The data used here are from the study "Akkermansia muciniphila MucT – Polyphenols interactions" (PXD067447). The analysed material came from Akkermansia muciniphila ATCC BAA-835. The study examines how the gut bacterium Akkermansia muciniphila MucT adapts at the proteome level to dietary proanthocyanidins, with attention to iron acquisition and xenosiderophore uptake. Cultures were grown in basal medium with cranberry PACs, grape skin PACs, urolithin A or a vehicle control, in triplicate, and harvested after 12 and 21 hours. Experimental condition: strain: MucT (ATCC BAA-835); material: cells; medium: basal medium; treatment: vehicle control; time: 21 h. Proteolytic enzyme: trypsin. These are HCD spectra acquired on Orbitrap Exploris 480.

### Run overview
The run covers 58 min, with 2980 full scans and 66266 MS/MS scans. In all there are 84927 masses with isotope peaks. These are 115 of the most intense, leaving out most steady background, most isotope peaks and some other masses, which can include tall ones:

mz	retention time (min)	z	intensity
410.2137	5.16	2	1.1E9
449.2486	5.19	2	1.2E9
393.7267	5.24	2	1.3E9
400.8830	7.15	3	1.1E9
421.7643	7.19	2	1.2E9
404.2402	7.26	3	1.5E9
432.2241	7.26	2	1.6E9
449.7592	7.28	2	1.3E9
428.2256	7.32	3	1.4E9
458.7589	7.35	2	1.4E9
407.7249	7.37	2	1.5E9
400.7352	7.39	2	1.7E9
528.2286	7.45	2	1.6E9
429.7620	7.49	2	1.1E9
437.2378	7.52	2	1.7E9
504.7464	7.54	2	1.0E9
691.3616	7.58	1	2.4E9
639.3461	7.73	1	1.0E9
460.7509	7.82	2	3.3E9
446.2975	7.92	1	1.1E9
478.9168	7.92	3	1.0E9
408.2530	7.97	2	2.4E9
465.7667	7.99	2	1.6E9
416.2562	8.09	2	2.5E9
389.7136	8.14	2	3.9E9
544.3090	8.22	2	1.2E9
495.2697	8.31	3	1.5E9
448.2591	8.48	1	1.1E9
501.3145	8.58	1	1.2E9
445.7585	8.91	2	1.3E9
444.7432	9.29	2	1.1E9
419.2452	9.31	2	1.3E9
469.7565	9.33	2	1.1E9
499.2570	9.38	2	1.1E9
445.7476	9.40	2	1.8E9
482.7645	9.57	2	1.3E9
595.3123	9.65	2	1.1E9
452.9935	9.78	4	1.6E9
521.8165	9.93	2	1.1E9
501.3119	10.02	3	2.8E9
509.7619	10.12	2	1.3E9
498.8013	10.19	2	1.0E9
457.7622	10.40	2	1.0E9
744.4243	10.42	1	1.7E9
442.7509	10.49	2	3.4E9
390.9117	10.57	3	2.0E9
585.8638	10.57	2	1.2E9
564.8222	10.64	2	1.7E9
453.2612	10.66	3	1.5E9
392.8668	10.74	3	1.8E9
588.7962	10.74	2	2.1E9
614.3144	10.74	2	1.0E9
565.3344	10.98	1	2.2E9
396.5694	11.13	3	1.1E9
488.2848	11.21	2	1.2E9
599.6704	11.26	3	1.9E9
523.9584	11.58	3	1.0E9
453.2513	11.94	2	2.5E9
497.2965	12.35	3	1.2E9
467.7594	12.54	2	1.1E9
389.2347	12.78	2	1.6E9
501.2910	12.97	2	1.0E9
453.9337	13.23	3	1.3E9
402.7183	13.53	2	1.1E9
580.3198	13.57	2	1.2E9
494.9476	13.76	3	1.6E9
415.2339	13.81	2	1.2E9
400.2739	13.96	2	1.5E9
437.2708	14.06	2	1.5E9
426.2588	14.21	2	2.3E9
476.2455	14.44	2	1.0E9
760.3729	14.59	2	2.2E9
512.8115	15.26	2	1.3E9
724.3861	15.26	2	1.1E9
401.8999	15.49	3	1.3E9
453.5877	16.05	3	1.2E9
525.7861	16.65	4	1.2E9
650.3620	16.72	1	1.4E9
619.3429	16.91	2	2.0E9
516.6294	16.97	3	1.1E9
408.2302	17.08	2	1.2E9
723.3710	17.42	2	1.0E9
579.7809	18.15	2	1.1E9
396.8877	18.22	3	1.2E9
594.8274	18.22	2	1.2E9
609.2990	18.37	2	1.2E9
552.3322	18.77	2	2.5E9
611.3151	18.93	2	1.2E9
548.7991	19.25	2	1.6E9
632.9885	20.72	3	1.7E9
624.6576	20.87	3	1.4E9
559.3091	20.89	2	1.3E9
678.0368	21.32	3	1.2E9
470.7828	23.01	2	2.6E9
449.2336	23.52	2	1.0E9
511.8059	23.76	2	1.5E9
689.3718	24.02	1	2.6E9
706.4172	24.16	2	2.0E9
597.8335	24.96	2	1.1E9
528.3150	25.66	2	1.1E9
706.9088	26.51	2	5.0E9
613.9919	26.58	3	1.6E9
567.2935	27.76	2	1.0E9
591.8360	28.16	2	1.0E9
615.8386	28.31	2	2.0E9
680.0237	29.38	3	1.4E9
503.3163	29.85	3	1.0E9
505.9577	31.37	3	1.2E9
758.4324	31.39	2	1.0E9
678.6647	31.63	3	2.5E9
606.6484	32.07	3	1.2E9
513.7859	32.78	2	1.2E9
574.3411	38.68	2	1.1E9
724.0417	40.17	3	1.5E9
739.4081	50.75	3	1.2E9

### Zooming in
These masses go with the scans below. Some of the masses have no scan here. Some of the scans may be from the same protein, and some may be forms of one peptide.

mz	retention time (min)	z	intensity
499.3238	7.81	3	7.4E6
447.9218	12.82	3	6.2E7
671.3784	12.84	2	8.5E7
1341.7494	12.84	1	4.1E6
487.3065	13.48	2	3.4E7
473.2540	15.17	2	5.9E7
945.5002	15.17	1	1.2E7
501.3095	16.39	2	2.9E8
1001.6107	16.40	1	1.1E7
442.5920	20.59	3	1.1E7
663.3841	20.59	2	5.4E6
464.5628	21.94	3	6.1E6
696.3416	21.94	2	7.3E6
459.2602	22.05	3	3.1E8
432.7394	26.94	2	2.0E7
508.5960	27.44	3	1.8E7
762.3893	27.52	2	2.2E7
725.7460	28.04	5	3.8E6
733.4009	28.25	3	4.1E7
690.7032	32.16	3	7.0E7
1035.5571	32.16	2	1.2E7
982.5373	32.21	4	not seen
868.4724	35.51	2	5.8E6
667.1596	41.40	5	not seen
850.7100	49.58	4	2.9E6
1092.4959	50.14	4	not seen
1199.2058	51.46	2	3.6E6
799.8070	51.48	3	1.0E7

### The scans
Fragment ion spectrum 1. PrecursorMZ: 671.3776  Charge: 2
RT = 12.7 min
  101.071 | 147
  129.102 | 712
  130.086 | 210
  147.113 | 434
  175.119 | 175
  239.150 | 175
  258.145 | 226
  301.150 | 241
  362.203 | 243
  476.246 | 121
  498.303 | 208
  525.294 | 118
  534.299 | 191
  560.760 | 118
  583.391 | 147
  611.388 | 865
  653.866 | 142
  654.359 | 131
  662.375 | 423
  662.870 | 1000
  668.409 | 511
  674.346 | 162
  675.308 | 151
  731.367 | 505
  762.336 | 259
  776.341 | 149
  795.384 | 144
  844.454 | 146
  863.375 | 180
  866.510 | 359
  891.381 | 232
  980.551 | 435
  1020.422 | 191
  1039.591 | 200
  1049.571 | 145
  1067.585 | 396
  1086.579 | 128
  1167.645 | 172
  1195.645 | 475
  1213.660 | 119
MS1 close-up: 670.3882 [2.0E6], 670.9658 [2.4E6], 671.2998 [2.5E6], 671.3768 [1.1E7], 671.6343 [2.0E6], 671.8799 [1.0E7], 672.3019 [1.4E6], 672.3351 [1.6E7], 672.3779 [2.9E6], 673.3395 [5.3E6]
Peak identities: imm(Q) at 101.07; y1-H2O at 129.10; y1-NH3 at 130.09; y1 at 147.11; b2-NH3 at 239.15; y2-NH3 at 258.15; y3 at 362.20; y4 at 476.25; b4 at 498.30; b10-H2O++ at 525.29; b10++ at 534.30; a5 at 583.39; b5 at 611.39; p-H2O++ at 662.38; p-NH3++ at 662.87; b6 at 668.41; y6 at 674.35; y7 at 731.37; y8 at 844.45; b8 at 866.51; b9 at 980.55; a10 at 1039.59; b10-H2O at 1049.57; b10 at 1067.59; y10 at 1086.58; a11 at 1167.65; b11 at 1195.65
Best match: VRELLGPTNSQK
P(correct): 0.99
Close rivals: -
Source protein: nucleoside-diphosphate kinase (Amuc_1580, B2ULL3)
Further peaks fit a co-eluting peptide: MMRDELSKEESSSNPDR, 3+, precursor 670.97. Ions: y1 at 175.12; y6 at 675.31; y7 at 762.34; b6 at 776.34; b7 at 863.38; y8 at 891.38; y9 at 1020.42

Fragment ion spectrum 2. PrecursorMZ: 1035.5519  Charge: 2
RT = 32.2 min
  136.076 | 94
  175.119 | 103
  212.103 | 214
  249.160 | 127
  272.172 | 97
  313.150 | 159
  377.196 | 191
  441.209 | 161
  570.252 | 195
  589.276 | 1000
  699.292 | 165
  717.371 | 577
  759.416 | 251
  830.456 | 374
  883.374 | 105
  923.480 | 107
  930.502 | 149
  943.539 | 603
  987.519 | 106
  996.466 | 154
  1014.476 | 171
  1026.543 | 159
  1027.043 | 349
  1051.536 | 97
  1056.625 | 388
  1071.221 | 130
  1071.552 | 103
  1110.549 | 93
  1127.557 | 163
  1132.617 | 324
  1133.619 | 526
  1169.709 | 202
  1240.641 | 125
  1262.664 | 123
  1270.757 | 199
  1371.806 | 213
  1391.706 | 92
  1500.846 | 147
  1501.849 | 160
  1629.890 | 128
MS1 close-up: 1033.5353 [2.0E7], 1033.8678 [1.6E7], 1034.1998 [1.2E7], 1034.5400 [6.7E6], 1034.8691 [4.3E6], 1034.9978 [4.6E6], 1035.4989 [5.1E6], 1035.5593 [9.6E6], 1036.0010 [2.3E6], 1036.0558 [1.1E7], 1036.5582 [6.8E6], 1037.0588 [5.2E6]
Peak identities: y1 at 175.12; b2 at 212.10; b3 at 313.15; y3 at 377.20; b4 at 441.21; b5 at 570.25; y5 at 589.28; b6 at 699.29; y6 at 717.37; y7 at 830.46; b8-H2O at 883.37; y8 at 943.54; b9-H2O at 996.47; b9 at 1014.48; p-H2O++ at 1026.54; p-NH3++ at 1027.04; y9 at 1056.63; b10 at 1127.56; y10 at 1169.71; b11 at 1240.64; y11 at 1270.76; y12 at 1371.81; y13 at 1500.85; y13 13C at 1501.85; y14 at 1629.89
Best match: PNTQEETTLILLKPDCVR
P(correct): 0.99
Close rivals: -
Source protein: nucleoside-diphosphate kinase (Amuc_1580, B2ULL3)

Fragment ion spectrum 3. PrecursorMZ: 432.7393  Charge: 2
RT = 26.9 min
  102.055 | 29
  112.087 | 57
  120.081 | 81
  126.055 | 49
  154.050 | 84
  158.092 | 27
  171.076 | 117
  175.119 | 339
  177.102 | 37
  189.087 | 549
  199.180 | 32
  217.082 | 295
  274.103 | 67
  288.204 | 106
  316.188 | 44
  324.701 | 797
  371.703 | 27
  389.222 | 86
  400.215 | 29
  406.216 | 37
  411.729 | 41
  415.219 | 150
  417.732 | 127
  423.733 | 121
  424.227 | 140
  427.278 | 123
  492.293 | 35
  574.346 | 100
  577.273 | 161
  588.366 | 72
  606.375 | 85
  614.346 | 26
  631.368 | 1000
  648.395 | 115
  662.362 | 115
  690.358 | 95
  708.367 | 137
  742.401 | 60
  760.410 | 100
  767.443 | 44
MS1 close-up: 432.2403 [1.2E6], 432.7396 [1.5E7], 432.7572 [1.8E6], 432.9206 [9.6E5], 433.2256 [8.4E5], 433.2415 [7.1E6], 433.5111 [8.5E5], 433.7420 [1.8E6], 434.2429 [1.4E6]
Peak identities: imm(E) at 102.06; imm(R-NH3) at 112.09; imm(F) at 120.08; y1-NH3 at 158.09; y1 at 175.12; a2 at 189.09; b2 at 217.08; b3 at 274.10; y2 at 288.20; y5-NH3++ at 316.19; y5++ at 324.70; y6++ at 389.22; p-H2O++ at 423.73; p-NH3++ at 424.23; y3-NH3 at 427.28; y4-NH3 at 574.35; b5 at 577.27; y5-NH3 at 631.37; y5 at 648.40; a6 at 662.36; b6 at 690.36; y6-NH3 at 760.41
Best match: SEGFRLR
P(correct): 0.95
Close rivals: -
Source protein: nucleoside-diphosphate kinase (Amuc_1580, B2ULL3)

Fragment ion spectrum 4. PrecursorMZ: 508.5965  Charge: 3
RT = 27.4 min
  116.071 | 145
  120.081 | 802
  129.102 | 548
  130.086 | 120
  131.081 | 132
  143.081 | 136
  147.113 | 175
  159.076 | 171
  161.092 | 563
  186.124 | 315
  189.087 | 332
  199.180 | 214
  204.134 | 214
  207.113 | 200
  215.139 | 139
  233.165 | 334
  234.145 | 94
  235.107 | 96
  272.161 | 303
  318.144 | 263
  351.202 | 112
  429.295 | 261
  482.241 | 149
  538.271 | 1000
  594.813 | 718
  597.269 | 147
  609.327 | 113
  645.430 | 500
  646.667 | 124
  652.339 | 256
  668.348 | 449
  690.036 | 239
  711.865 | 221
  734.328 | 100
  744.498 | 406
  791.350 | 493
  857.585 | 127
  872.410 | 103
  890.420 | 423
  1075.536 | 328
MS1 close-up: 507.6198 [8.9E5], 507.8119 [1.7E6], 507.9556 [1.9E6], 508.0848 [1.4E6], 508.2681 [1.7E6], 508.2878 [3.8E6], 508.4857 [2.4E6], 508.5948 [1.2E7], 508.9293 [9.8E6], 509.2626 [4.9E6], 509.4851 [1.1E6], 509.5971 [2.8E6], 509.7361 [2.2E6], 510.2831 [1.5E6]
Peak identities: imm(F) at 120.08; y1-H2O at 129.10; y1-NH3 at 130.09; y1 at 147.11; a2 at 161.09; y2-H2O at 186.12; b2 at 189.09; y2 at 204.13; internal SF-CO at 207.11; internal SF at 235.11; b3-H2O at 318.14; y3 at 351.20; y4 at 482.24; y10++ at 538.27; y11++ at 594.81; y5 at 597.27; y12++ at 668.35; y13++ at 711.87; y6 at 734.33; y7 at 791.35; y8-H2O at 872.41; y8 at 890.42; y10 at 1075.54
Best match: TSFIGKVGHDMFGK
P(correct): 0.99
Close rivals: -
Source protein: PfkB domain protein (Amuc_0075, B2ULD1)

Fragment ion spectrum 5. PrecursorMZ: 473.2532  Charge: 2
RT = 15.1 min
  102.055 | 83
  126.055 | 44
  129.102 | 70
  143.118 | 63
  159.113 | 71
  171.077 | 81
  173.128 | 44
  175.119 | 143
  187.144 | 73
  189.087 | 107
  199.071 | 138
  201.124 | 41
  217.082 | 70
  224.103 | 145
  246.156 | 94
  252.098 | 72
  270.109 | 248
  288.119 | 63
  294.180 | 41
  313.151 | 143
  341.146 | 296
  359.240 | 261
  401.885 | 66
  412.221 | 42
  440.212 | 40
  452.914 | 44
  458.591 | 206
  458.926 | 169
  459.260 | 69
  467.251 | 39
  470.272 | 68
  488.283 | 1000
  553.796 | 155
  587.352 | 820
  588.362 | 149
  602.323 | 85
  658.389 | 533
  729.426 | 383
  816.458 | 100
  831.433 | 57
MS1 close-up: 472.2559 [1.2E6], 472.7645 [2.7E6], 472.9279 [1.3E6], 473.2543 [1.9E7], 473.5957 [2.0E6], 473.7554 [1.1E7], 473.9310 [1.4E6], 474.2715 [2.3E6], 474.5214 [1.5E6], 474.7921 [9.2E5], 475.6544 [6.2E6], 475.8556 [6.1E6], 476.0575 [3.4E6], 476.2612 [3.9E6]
Peak identities: a1 at 102.06; y1 at 175.12; a2 at 189.09; b2-H2O at 199.07; b2 at 217.08; y2 at 246.16; b3-H2O at 270.11; b3 at 288.12; y5++ at 294.18; b4-H2O at 341.15; y3 at 359.24; b5-H2O at 440.21; y4-H2O at 470.27; y4 at 488.28; y5 at 587.35; y6 at 658.39; y7 at 729.43; y8 at 816.46
Best match: ESAAVELAR
P(correct): 0.99
Close rivals: -
Source protein: nucleoside-diphosphate kinase (Amuc_1580, B2ULL3)

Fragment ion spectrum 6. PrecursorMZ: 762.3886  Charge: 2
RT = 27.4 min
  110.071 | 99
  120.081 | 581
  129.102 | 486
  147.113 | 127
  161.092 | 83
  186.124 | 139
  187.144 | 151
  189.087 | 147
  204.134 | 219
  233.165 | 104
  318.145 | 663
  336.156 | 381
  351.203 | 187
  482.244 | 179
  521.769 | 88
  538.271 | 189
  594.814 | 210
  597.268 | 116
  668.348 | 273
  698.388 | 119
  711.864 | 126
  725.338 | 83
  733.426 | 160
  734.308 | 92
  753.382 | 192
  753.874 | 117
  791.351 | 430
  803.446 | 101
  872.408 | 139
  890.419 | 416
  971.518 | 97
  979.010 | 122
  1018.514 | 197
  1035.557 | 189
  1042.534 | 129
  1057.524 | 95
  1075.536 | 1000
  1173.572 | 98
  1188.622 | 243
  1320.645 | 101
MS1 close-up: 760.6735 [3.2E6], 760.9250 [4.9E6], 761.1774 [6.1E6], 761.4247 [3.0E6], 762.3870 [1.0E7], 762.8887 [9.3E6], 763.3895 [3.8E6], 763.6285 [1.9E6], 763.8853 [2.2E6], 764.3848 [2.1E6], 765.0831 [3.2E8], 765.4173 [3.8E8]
Same neutral mass as scan 4, at another charge and at about the same time. Shared peaks include scan 4's y5, y7, y8, y10, y10++, y11++, y12++ and y13++.
Peak identities: imm(H) at 110.07; imm(F) at 120.08; y1-H2O at 129.10; y1 at 147.11; a2 at 161.09; y2-H2O at 186.12; b2 at 189.09; y2 at 204.13; b3-H2O at 318.15; b3 at 336.16; y3 at 351.20; y4 at 482.24; b10++ at 521.77; y10++ at 538.27; y11++ at 594.81; y5 at 597.27; y12++ at 668.35; y13++ at 711.86; b7 at 733.43; p-H2O++ at 753.38; p-NH3++ at 753.87; y7 at 791.35; y8-H2O at 872.41; y8 at 890.42; y9 at 1018.51; b10 at 1042.53; y10-H2O at 1057.52; y10 at 1075.54; b11 at 1173.57; y11 at 1188.62; b12 at 1320.65
Best match: TSFIGKVGHDMFGK
P(correct): 0.99
Close rivals: -
Source protein: PfkB domain protein (Amuc_0075, B2ULD1)

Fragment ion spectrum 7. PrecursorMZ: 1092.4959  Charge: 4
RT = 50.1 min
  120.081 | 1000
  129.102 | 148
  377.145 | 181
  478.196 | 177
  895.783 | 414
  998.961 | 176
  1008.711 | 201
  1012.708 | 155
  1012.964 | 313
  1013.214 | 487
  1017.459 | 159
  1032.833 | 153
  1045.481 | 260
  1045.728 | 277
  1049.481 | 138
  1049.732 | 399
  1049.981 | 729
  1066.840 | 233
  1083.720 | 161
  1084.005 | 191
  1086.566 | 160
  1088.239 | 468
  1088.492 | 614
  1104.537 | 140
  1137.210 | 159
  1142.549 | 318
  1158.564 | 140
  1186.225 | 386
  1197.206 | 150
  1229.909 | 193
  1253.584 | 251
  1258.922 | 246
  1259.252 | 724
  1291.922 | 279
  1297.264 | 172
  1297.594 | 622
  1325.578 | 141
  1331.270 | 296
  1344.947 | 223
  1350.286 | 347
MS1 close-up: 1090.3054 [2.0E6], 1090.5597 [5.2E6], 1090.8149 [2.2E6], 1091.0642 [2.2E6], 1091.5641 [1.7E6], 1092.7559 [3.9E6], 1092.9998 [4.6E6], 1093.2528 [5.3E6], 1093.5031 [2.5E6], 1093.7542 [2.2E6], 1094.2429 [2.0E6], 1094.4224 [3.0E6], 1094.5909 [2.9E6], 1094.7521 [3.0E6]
Peak identities: imm(F) at 120.08; b4 at 377.15; b5 at 478.20; y23+++ at 895.78; y37++++ at 1049.48; y37++++ 13C at 1049.73; y37++++ 13C2 at 1049.98; y28+++ at 1066.84; p-NH3++++ at 1088.24; p-NH3++++ 13C at 1088.49; y29+++ at 1104.54; y30+++ at 1142.55; y31+++ at 1186.23; y32+++ at 1229.91; y33+++ at 1258.92; y33+++ 13C at 1259.25; y34+++ at 1297.26; y34+++ 13C at 1297.59
Best match: GDFGTDSMMNICHASDSRESAAVELARFFREEELFDGLN
P(correct): 0.90
Close rivals: -
Source protein: nucleoside-diphosphate kinase (Amuc_1580, B2ULL3)

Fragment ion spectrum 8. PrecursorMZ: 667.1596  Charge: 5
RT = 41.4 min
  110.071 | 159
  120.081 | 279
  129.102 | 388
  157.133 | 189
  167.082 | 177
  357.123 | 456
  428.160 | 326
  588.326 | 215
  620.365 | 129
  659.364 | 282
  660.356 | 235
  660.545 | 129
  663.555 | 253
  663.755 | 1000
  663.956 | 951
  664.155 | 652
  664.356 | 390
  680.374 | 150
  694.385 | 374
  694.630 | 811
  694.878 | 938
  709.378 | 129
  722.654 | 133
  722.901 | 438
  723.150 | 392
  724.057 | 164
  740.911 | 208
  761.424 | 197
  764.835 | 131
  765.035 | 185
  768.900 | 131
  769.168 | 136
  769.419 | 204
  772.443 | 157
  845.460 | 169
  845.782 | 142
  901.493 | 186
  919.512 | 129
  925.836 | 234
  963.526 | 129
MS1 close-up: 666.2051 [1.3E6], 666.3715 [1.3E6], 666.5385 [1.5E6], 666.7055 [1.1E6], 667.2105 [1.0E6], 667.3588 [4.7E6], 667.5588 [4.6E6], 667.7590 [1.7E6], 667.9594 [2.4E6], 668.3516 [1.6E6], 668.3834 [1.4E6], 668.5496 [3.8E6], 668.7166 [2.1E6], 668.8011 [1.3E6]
Peak identities: imm(H) at 110.07; b3-NH3 at 357.12; b4-NH3 at 428.16; y4 at 588.33; y10++ at 620.37; y5 at 659.36; p-H2O^5 at 663.56; p-NH3^5 at 663.76; p-NH3^5 13C at 663.96; p-NH3^5 13C2 at 664.16; p-NH3^5 13C3 at 664.36; y19+++ at 761.42; y6 at 772.44; y7 at 901.49
Best match: QMNALGALNHLMTNRQEGIPLKELAHYLR
P(correct): 0.60
Close rivals: -
Source protein: Transcriptional regulator, MarR family (Amuc_2028, B2UP67), if the peptide is right

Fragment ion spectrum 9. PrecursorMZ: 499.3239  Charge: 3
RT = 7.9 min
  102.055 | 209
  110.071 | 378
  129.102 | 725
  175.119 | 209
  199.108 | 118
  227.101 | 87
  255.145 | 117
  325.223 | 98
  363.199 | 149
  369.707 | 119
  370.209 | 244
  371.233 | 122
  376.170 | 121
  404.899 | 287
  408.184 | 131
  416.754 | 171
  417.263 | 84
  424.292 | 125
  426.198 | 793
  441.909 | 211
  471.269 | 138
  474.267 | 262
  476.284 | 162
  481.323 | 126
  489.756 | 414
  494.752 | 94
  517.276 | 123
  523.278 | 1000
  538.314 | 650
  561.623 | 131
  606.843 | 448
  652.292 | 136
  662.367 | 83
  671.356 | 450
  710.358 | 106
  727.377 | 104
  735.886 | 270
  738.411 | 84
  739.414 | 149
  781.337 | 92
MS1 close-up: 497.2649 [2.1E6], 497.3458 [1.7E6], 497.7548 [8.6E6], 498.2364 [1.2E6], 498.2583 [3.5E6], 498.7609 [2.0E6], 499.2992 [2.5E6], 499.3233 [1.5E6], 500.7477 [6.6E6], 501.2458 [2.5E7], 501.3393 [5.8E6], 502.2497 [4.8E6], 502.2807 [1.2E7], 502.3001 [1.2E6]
Peak identities: no assignments
Best match: none found

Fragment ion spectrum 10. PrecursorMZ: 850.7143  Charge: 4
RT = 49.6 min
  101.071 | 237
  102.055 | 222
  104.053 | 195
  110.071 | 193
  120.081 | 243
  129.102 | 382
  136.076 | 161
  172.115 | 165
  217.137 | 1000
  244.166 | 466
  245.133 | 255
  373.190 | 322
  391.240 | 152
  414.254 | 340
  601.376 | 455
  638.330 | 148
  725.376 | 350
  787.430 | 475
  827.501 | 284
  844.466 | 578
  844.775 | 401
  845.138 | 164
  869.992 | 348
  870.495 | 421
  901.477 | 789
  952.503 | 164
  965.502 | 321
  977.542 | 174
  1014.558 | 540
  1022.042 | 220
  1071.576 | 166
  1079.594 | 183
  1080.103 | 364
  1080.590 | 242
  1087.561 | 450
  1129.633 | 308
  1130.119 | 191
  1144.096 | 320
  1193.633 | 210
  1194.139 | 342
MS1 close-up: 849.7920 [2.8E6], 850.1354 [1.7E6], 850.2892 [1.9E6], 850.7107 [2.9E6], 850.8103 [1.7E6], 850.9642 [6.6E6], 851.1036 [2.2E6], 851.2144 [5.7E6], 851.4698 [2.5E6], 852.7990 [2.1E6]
Peak identities: imm(Q) at 101.07; imm(E) at 102.06; imm(M) at 104.05; imm(H) at 110.07; imm(F) at 120.08; y1-H2O at 129.10; imm(Y) at 136.08; a2 at 217.14; y2 at 244.17; b2 at 245.13; b3 at 373.19; y3 at 391.24; y5 at 601.38; b18+++ at 725.38; y7 at 787.43; y15-NH3++ at 844.47; y8 at 901.48; y9 at 1014.56; b18++ at 1087.56; b19++ at 1144.10; b20++ at 1193.63; b20++ 13C at 1194.14
Best match: MIQLDEPVLREHYAHILDLVINGEPLFPK
P(correct): 0.90
Close rivals: -
Source protein: nucleoside-diphosphate kinase (Amuc_1580, B2ULL3)

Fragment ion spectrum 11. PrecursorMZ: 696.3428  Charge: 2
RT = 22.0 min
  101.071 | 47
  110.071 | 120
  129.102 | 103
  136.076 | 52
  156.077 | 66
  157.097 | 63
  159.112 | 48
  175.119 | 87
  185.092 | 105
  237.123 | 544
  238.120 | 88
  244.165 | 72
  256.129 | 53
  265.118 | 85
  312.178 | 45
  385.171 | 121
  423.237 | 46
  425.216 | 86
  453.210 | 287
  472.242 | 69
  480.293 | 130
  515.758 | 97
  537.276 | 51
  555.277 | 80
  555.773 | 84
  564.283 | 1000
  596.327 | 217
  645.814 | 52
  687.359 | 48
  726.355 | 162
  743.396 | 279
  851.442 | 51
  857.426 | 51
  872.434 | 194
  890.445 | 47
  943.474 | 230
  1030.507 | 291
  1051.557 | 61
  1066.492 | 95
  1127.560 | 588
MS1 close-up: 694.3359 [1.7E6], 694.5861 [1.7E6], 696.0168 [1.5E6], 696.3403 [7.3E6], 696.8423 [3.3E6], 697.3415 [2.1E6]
Peak identities: imm(H) at 110.07; imm(Y) at 136.08; internal PS-CO at 157.10; y1 at 175.12; internal PS at 185.09; a2 at 237.12; internal PSA-H2O at 238.12; internal PSA at 256.13; b2 at 265.12; y2 at 312.18; internal PSAE at 385.17; y8++ at 472.24; y9++ at 515.76; y10-H2O++ at 555.28; y10-NH3++ at 555.77; y10++ at 564.28; y5 at 596.33; y11++ at 645.81; y6 at 743.40; y7 at 872.43; y8 at 943.47; y9 at 1030.51; y10 at 1127.56
Best match: TYPSAEFGLNHR
P(correct): 0.99
Close rivals: -
Source protein: Uncharacterized protein (Amuc_1412, B2UKW2)

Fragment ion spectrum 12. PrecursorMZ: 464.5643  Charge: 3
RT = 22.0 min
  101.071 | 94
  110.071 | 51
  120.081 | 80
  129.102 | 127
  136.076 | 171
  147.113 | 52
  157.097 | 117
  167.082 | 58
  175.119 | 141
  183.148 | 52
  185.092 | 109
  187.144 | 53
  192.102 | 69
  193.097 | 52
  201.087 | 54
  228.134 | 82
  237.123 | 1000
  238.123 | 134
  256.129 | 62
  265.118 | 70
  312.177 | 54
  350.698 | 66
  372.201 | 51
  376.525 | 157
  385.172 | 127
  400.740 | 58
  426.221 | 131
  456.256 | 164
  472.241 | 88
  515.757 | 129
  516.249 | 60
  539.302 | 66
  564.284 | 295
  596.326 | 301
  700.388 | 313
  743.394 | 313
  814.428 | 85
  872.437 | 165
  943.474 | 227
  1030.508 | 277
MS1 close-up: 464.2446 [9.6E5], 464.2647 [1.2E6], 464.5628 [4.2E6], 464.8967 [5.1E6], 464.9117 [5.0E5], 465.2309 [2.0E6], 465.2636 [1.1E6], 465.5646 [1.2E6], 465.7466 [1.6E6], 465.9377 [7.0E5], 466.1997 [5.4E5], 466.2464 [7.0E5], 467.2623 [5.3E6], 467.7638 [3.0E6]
Same neutral mass as scan 11, in a different charge state and at about the same time. Recurring here: that scan's y5, y6, y7, y8, y8++, y9, y9++ and y10++.
Peak identities: imm(H) at 110.07; imm(F) at 120.08; imm(Y) at 136.08; internal PS-CO at 157.10; internal PS-H2O at 167.08; y1 at 175.12; internal PS at 185.09; internal AE at 201.09; internal LN at 228.13; a2 at 237.12; internal PSA at 256.13; b2 at 265.12; y2 at 312.18; y6++ at 372.20; y10+++ at 376.53; internal PSAE at 385.17; y3 at 426.22; y8++ at 472.24; y9++ at 515.76; y4 at 539.30; y10++ at 564.28; y5 at 596.33; y6 at 743.39; y7 at 872.44; y8 at 943.47; y9 at 1030.51
Best match: TYPSAEFGLNHR
P(correct): 0.99
Close rivals: -
Source protein: Uncharacterized protein (Amuc_1412, B2UKW2)

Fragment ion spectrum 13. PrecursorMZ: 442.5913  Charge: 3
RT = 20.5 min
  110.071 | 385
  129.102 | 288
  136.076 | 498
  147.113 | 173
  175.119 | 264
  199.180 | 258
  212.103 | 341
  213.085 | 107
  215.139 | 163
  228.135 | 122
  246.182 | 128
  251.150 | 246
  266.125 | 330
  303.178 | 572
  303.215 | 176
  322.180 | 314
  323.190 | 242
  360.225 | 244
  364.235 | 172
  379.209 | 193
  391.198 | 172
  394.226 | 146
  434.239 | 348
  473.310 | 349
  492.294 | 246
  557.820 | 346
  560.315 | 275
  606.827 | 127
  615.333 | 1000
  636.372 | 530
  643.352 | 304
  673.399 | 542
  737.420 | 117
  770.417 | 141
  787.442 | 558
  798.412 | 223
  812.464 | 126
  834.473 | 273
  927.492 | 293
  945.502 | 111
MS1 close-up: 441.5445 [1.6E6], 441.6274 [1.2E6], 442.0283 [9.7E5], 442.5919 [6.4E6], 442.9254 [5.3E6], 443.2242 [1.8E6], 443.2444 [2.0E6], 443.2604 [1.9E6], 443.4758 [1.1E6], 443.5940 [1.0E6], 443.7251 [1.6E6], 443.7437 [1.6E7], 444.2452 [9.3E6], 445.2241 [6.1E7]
Peak identities: imm(H) at 110.07; y1-H2O at 129.10; imm(Y) at 136.08; y1 at 147.11; a2 at 199.18; y2 at 246.18; y3 at 360.23; b3 at 364.24; internal IHQ at 379.21; internal YLN at 391.20; y4 at 473.31; b4 at 492.29; y5 at 636.37; y6 at 737.42; y7 at 834.47; y8-NH3 at 945.50
Best match: LIHQPTYLNVK
P(correct): 0.99
Close rivals: -
Source protein: PfkB domain protein (Amuc_0075, B2ULD1)

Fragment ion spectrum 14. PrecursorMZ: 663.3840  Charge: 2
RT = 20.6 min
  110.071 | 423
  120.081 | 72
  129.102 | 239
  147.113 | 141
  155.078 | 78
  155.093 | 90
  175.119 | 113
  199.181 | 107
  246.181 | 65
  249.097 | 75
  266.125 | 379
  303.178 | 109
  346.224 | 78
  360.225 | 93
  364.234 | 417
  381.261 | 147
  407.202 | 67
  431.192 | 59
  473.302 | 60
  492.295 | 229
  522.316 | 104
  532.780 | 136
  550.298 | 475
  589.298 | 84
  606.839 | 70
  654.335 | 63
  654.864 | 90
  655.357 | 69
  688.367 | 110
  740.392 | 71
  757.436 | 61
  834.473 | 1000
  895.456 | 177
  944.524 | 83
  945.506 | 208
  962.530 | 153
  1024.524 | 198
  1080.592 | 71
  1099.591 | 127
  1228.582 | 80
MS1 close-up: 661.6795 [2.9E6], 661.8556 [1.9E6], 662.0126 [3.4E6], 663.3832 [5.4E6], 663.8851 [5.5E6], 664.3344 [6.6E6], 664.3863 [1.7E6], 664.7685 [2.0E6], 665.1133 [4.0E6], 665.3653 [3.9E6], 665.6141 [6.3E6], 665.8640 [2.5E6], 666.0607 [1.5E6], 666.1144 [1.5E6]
The same neutral mass as scan 13, at another charge and at about the same time. Recurring here: that scan's b3, b4, y1, y2, y3, y4 and y7.
Peak identities: imm(H) at 110.07; y1-H2O at 129.10; y1 at 147.11; a2 at 199.18; y2 at 246.18; internal HQ at 266.13; b3-H2O at 346.22; y3 at 360.23; b3 at 364.23; y4 at 473.30; b4 at 492.30; y9++ at 550.30; internal PTYLN at 589.30; y10++ at 606.84; p-NH3++ at 654.86; internal PTYLNV at 688.37; y7 at 834.47; y8-H2O at 944.52; y8-NH3 at 945.51; y8 at 962.53; b9 at 1080.59; y9 at 1099.59
Best match: LIHQPTYLNVK
P(correct): 0.99
Close rivals: -
Source protein: PfkB domain protein (Amuc_0075, B2ULD1)

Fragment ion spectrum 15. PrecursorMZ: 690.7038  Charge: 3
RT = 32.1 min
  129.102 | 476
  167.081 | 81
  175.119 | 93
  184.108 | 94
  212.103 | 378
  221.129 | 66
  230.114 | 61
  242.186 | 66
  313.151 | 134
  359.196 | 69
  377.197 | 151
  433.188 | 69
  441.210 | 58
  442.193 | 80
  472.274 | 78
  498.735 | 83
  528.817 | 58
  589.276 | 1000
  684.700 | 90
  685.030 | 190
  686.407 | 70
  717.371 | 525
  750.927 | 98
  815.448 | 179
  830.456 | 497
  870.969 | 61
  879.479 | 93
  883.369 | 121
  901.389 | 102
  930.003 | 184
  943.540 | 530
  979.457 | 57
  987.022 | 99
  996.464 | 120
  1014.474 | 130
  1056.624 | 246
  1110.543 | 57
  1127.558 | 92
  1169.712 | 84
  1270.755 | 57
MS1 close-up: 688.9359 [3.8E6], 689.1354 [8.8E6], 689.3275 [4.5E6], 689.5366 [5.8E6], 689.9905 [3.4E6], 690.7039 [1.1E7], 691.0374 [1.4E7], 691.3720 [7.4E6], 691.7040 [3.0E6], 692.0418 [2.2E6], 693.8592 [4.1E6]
The same neutral mass as scan 2, at another charge and at about the same time. The peaks in common include that scan's y3, y5, y6, y7, y8, y9, y10 and y11.
Peak identities: y1 at 175.12; a2 at 184.11; b2 at 212.10; internal TQ at 230.11; internal LK at 242.19; b3 at 313.15; y3 at 377.20; b4 at 441.21; y8++ at 472.27; y9++ at 528.82; y5 at 589.28; p-H2O+++ at 684.70; p-NH3+++ at 685.03; y12++ at 686.41; y6 at 717.37; y13++ at 750.93; y14++ at 815.45; y7 at 830.46; y15-NH3++ at 870.97; y15++ at 879.48; b8 at 901.39; y16++ at 930.00; y8 at 943.54; y17++ at 987.02; b9-H2O at 996.46; b9 at 1014.47; y9 at 1056.62; b10 at 1127.56; y10 at 1169.71; y11 at 1270.76
Best match: PNTQEETTLILLKPDCVR
P(correct): 0.99
Close rivals: -
Source protein: nucleoside-diphosphate kinase (Amuc_1580, B2ULL3)

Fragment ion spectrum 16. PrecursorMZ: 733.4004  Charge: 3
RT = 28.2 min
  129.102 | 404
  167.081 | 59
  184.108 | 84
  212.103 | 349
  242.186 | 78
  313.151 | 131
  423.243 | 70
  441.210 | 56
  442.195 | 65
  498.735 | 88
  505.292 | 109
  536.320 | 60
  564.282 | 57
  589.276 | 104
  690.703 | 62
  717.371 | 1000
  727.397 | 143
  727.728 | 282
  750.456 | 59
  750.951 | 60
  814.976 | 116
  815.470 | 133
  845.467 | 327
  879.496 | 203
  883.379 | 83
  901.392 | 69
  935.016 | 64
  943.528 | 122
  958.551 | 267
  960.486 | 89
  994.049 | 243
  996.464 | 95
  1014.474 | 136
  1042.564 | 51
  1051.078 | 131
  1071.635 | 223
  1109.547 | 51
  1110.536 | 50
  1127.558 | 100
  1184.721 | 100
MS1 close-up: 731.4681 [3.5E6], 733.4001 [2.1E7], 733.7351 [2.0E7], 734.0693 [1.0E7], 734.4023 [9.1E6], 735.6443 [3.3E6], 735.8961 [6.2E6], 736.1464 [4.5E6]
Compared with scan 15, this peptide measures about 128.09 Da heavier. Recurring here: scan 15's b2, b3, b4, b8, b9 and b10. Moved by the same mass: scan 15's y3 to 505.29 (y4 here), y5 to 717.37 (y6 here), y6 to 845.47 (y7 here), y7 to 958.55 (y8 here), y8 to 1071.64 (y9 here).
Peak identities: y1-H2O at 129.10; a2 at 184.11; b2 at 212.10; internal LK at 242.19; b3 at 313.15; b4 at 441.21; y4 at 505.29; y9++ at 536.32; y6 at 717.37; p-H2O+++ at 727.40; p-NH3+++ at 727.73; y13++ at 750.46; y13++ 13C at 750.95; y14++ at 814.98; y14++ 13C at 815.47; y7 at 845.47; y15++ at 879.50; b8-H2O at 883.38; b8 at 901.39; y16-NH3++ at 935.02; y16++ at 943.53; y8 at 958.55; y17++ at 994.05; b9-H2O at 996.46; b9 at 1014.47; y18-NH3++ at 1042.56; y18++ at 1051.08; y9 at 1071.64; b10-H2O at 1109.55; b10-NH3 at 1110.54; b10 at 1127.56; y10 at 1184.72
Best match: PNTQEETTLILLKPDCVRK
P(correct): 0.99
Close rivals: -
Source protein: nucleoside-diphosphate kinase (Amuc_1580, B2ULL3)

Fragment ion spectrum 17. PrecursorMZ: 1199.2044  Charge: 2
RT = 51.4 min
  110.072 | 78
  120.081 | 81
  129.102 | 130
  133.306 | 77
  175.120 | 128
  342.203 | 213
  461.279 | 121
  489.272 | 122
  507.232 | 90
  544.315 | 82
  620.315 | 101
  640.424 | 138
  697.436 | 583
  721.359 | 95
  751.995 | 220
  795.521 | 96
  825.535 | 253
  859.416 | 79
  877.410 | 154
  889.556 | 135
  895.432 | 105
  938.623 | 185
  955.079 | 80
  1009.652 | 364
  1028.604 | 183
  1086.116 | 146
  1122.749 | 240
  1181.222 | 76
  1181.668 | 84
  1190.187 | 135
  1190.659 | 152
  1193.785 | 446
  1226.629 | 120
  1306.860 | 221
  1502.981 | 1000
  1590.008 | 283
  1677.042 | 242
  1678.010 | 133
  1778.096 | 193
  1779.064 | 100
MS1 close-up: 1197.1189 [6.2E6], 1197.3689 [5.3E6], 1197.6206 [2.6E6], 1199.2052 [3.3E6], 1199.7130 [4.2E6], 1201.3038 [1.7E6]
Peak identities: imm(F) at 120.08; y1 at 175.12; b3 at 342.20; a4 at 461.28; b4 at 489.27; internal LDFM at 507.23; b5 at 620.32; y6 at 640.42; y7 at 697.44; b6 at 721.36; y15++ at 752.00; y16++ at 795.52; y8 at 825.54; b8-H2O at 877.41; y18++ at 889.56; b8 at 895.43; y9 at 938.62; y19++ at 955.08; y10 at 1009.65; y20++ at 1028.60; y21++ at 1086.12; y11 at 1122.75; p-H2O++ at 1190.19; y12 at 1193.79; y13 at 1306.86; y15 at 1502.98; y16 at 1590.01; y17 at 1677.04; y18 at 1778.10
Best match: LLDFMTSSPVIAIALKGPGVIVR
P(correct): 0.99
Close rivals: -
Source protein: nucleoside-diphosphate kinase (Amuc_1580, B2ULL3)

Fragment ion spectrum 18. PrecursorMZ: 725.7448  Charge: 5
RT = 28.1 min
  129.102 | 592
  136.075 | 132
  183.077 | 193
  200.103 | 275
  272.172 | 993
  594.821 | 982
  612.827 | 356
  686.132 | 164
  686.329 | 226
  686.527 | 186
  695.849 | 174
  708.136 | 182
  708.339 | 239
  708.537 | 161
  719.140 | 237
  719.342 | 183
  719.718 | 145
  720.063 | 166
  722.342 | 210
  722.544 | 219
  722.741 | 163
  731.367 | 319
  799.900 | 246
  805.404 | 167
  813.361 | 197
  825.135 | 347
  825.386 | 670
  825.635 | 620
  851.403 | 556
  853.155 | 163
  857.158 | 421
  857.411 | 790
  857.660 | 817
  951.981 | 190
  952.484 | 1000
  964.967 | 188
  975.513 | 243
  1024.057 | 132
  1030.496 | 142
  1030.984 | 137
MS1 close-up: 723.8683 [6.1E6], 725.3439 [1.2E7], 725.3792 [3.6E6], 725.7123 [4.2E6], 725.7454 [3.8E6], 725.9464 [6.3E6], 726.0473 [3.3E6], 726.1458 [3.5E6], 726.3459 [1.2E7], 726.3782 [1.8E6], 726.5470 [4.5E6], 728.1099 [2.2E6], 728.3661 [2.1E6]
Peak identities: b2-NH3 at 183.08; b2 at 200.10; y11++ at 594.82; y13++ at 695.85; p-NH3^5 at 722.34; p-NH3^5 13C at 722.54; p-NH3^5 13C2 at 722.74; y14++ at 731.37; y15++ at 799.90; y16++ at 851.40; y18++ at 964.97; y19++ at 1030.50
Best match: AQKGTIRGDFGTDSMMNICHASDSRESAAVELAR
P(correct): 0.60
Close rivals: -
Source protein: nucleoside-diphosphate kinase (Amuc_1580, B2ULL3), if the peptide is right

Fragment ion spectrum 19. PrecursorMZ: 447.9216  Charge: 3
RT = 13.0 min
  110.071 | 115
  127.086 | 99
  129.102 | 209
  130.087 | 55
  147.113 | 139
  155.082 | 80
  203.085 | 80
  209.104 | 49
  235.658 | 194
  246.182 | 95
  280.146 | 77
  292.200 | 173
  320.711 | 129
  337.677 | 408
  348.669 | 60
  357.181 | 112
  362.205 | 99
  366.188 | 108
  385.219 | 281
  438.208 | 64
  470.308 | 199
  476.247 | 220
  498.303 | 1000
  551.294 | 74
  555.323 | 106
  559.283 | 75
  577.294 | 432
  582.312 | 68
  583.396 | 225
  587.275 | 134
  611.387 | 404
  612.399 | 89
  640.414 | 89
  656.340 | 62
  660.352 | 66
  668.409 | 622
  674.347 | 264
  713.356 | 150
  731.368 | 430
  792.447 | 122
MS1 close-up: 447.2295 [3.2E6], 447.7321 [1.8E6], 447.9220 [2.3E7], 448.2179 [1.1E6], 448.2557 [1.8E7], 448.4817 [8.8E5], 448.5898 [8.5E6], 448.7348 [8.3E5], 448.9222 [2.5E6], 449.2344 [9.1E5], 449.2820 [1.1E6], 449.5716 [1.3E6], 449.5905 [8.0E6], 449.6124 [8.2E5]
Same neutral mass as scan 1, in a different charge state and at about the same time. Recurring here: scan 1's b4, b5, b6, y1, y3, y4, y6 and y7.
Peak identities: internal GP-CO at 127.09; y1-H2O at 129.10; y1-NH3 at 130.09; y1 at 147.11; internal GP at 155.08; y5-H2O++ at 280.15; y6++ at 337.68; y7-H2O++ at 357.18; y3 at 362.21; y7++ at 366.19; b3 at 385.22; a4 at 470.31; y4 at 476.25; b4 at 498.30; y5-H2O at 559.28; y5 at 577.29; a5 at 583.40; b5 at 611.39; a6 at 640.41; y6-H2O at 656.34; b6 at 668.41; y6 at 674.35; y7-H2O at 713.36; y7 at 731.37
Best match: VRELLGPTNSQK
P(correct): 0.99
Close rivals: -
Source protein: nucleoside-diphosphate kinase (Amuc_1580, B2ULL3)

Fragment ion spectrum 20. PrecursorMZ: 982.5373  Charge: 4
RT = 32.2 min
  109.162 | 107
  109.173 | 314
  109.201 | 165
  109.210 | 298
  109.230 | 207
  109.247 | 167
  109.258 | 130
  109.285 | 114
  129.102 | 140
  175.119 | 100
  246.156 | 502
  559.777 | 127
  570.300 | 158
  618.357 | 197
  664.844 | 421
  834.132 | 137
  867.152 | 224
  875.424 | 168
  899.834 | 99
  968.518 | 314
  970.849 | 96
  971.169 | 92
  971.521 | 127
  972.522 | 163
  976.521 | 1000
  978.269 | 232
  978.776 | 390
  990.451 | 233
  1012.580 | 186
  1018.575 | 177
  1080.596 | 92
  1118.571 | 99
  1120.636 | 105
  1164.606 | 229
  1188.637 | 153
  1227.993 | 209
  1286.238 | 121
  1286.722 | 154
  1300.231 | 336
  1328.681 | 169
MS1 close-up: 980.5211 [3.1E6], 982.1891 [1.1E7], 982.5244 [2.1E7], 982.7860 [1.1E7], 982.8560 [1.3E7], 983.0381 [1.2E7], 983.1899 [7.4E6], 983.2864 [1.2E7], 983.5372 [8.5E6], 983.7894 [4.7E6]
Peak identities: no assignments
Best match: unidentified

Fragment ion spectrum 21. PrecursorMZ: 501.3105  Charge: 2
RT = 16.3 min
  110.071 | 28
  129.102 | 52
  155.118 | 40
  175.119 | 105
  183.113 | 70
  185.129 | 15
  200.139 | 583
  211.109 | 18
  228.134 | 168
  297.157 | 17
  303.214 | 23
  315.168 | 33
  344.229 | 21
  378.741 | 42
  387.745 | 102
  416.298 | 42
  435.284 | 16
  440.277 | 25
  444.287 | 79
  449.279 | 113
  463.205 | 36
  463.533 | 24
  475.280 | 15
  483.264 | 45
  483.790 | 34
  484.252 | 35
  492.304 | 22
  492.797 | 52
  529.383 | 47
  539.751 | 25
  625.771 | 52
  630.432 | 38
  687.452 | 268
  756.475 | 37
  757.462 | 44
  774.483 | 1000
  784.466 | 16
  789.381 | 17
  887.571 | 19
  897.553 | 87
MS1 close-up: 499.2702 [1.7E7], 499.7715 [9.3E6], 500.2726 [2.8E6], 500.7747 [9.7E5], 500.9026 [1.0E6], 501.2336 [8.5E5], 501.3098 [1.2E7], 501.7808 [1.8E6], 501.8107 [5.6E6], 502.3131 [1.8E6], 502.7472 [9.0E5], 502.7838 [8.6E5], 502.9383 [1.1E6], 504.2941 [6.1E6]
Peak identities: y1 at 175.12; a2 at 200.14; b2-NH3 at 211.11; b2 at 228.13; b3-H2O at 297.16; y2 at 303.21; b3 at 315.17; y6++ at 344.23; y7-H2O++ at 378.74; y7++ at 387.75; y3 at 416.30; y8-H2O++ at 435.28; y8++ at 444.29; p-H2O++ at 492.30; p-NH3++ at 492.80; y4 at 529.38; y5 at 630.43; y6 at 687.45; y7-H2O at 756.48; y7-NH3 at 757.46; y7 at 774.48; y8 at 887.57
Best match: NLSGTILKR
P(correct): 0.99
Close rivals: -
Source protein: nucleoside-diphosphate kinase (Amuc_1580, B2ULL3)

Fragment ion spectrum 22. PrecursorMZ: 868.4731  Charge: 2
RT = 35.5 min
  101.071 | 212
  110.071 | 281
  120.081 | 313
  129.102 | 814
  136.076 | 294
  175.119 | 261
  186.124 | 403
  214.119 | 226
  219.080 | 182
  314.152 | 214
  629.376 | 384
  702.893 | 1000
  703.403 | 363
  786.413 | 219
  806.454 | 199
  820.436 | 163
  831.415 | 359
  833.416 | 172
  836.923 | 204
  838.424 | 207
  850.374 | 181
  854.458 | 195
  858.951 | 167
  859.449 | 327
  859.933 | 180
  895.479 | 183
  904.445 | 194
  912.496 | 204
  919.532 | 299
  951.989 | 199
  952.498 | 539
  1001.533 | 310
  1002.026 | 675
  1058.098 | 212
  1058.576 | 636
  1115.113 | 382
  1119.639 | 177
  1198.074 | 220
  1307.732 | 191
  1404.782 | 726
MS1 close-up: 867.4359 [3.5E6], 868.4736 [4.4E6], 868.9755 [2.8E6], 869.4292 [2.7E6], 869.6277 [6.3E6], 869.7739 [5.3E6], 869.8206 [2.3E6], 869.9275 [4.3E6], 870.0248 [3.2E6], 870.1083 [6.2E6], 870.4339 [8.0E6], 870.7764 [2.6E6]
Peak identities: y1-H2O at 129.10; b2 at 219.08; b3-H2O at 314.15; y13++ at 702.89; b15-H2O++ at 786.41; y7 at 806.45; b9-H2O at 912.50; y8 at 919.53; y10 at 1119.64; y12 at 1307.73; y13 at 1404.78
Best match: MSIPSTSLLVDSMVKK
P(correct): 0.90
Close rivals: -
Source protein: Transcriptional regulator, MarR family (Amuc_2028, B2UP67)

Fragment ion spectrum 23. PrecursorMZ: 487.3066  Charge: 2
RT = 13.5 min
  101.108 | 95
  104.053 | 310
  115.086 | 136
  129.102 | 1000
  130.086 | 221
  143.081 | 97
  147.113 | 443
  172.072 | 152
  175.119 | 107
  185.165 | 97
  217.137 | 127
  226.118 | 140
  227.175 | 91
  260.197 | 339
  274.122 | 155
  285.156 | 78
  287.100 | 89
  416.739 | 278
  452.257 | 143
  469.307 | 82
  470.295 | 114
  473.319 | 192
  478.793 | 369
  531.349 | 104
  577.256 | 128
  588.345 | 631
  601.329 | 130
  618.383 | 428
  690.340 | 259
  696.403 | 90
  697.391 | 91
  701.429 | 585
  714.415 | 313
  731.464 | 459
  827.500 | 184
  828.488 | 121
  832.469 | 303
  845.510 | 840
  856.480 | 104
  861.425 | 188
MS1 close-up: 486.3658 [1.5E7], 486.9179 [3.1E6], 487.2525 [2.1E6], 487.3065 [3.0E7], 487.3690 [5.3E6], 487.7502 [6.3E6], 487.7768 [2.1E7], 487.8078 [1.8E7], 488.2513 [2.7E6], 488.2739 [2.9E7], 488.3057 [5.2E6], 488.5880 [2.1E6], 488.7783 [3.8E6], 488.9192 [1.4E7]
Peak identities: a1 at 101.11; y1-H2O at 129.10; y1-NH3 at 130.09; y1 at 147.11; b2-NH3 at 226.12; internal IL at 227.18; y2 at 260.20; p-NH3++ at 478.79; y5 at 531.35; b6 at 601.33; y6 at 618.38; b7-H2O at 696.40; b7-NH3 at 697.39; b7 at 714.42; y7 at 731.46; b8 at 827.50; y8-NH3 at 828.49; y8 at 845.51
Best match: KNLSGTILK
P(correct): 0.99
Close rivals: -
Source protein: nucleoside-diphosphate kinase (Amuc_1580, B2ULL3)
Further peaks fit a co-eluting peptide: AAMLDVARK, 2+, precursor 487.78. Ions: b2 at 143.08; b3 at 274.12; y4 at 473.32; y5 at 588.35; y6 at 701.43; y7 at 832.47

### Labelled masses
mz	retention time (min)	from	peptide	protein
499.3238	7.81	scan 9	unassigned	-
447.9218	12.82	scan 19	VRELLGPTNSQK	nucleoside-diphosphate kinase (B2ULL3)
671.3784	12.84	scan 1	VRELLGPTNSQK	nucleoside-diphosphate kinase (B2ULL3)
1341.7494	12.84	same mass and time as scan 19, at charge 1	VRELLGPTNSQK	nucleoside-diphosphate kinase (B2ULL3)
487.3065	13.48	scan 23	KNLSGTILK	nucleoside-diphosphate kinase (B2ULL3)
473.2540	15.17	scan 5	ESAAVELAR	nucleoside-diphosphate kinase (B2ULL3)
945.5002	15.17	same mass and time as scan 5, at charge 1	ESAAVELAR	nucleoside-diphosphate kinase (B2ULL3)
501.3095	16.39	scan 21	NLSGTILKR	nucleoside-diphosphate kinase (B2ULL3)
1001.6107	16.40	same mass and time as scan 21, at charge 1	NLSGTILKR	nucleoside-diphosphate kinase (B2ULL3)
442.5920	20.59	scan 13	LIHQPTYLNVK	PfkB domain protein (B2ULD1)
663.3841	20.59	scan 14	LIHQPTYLNVK	PfkB domain protein (B2ULD1)
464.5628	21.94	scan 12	TYPSAEFGLNHR	Uncharacterized protein (B2UKW2)
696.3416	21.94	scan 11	TYPSAEFGLNHR	Uncharacterized protein (B2UKW2)
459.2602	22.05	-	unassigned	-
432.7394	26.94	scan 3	SEGFRLR	nucleoside-diphosphate kinase (B2ULL3)
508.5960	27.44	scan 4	TSFIGKVGHDMFGK	PfkB domain protein (B2ULD1)
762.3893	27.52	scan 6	TSFIGKVGHDMFGK	PfkB domain protein (B2ULD1)
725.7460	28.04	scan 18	AQKGTIRGDFGTDSMMNICHASDSRESAAVELAR (uncertain)	nucleoside-diphosphate kinase (B2ULL3), if the peptide is right
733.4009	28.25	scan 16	PNTQEETTLILLKPDCVRK	nucleoside-diphosphate kinase (B2ULL3)
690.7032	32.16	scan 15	PNTQEETTLILLKPDCVR	nucleoside-diphosphate kinase (B2ULL3)
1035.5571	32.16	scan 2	PNTQEETTLILLKPDCVR	nucleoside-diphosphate kinase (B2ULL3)
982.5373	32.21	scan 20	unassigned	-
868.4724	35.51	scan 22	MSIPSTSLLVDSMVKK	Transcriptional regulator, MarR family (B2UP67)
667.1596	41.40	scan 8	QMNALGALNHLMTNRQEGIPLKELAHYLR (uncertain)	Transcriptional regulator, MarR family (B2UP67), if the peptide is right
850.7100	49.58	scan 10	MIQLDEPVLREHYAHILDLVINGEPLFPK	nucleoside-diphosphate kinase (B2ULL3)
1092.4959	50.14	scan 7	GDFGTDSMMNICHASDSRESAAVELARFFREEELFDGLN	nucleoside-diphosphate kinase (B2ULL3)
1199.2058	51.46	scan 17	LLDFMTSSPVIAIALKGPGVIVR	nucleoside-diphosphate kinase (B2ULL3)
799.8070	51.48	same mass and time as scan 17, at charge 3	LLDFMTSSPVIAIALKGPGVIVR	nucleoside-diphosphate kinase (B2ULL3)

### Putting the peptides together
- Scans 1, 2, 3, 5, 7, 10, 15, 16, 17, 19, 21 and 23: 10 peptides of nucleoside-diphosphate kinase (Amuc_1580, B2ULL3). These scans cover residues 2-29, 32-38, 42-105 and 113-151 of its 151 residues. Scan 18 may belong here too.
- Scans 4, 6, 13 and 14: 2 peptides of PfkB domain protein (Amuc_0075, B2ULD1). These scans cover residues 84-97 and 275-285 of its 355 residues.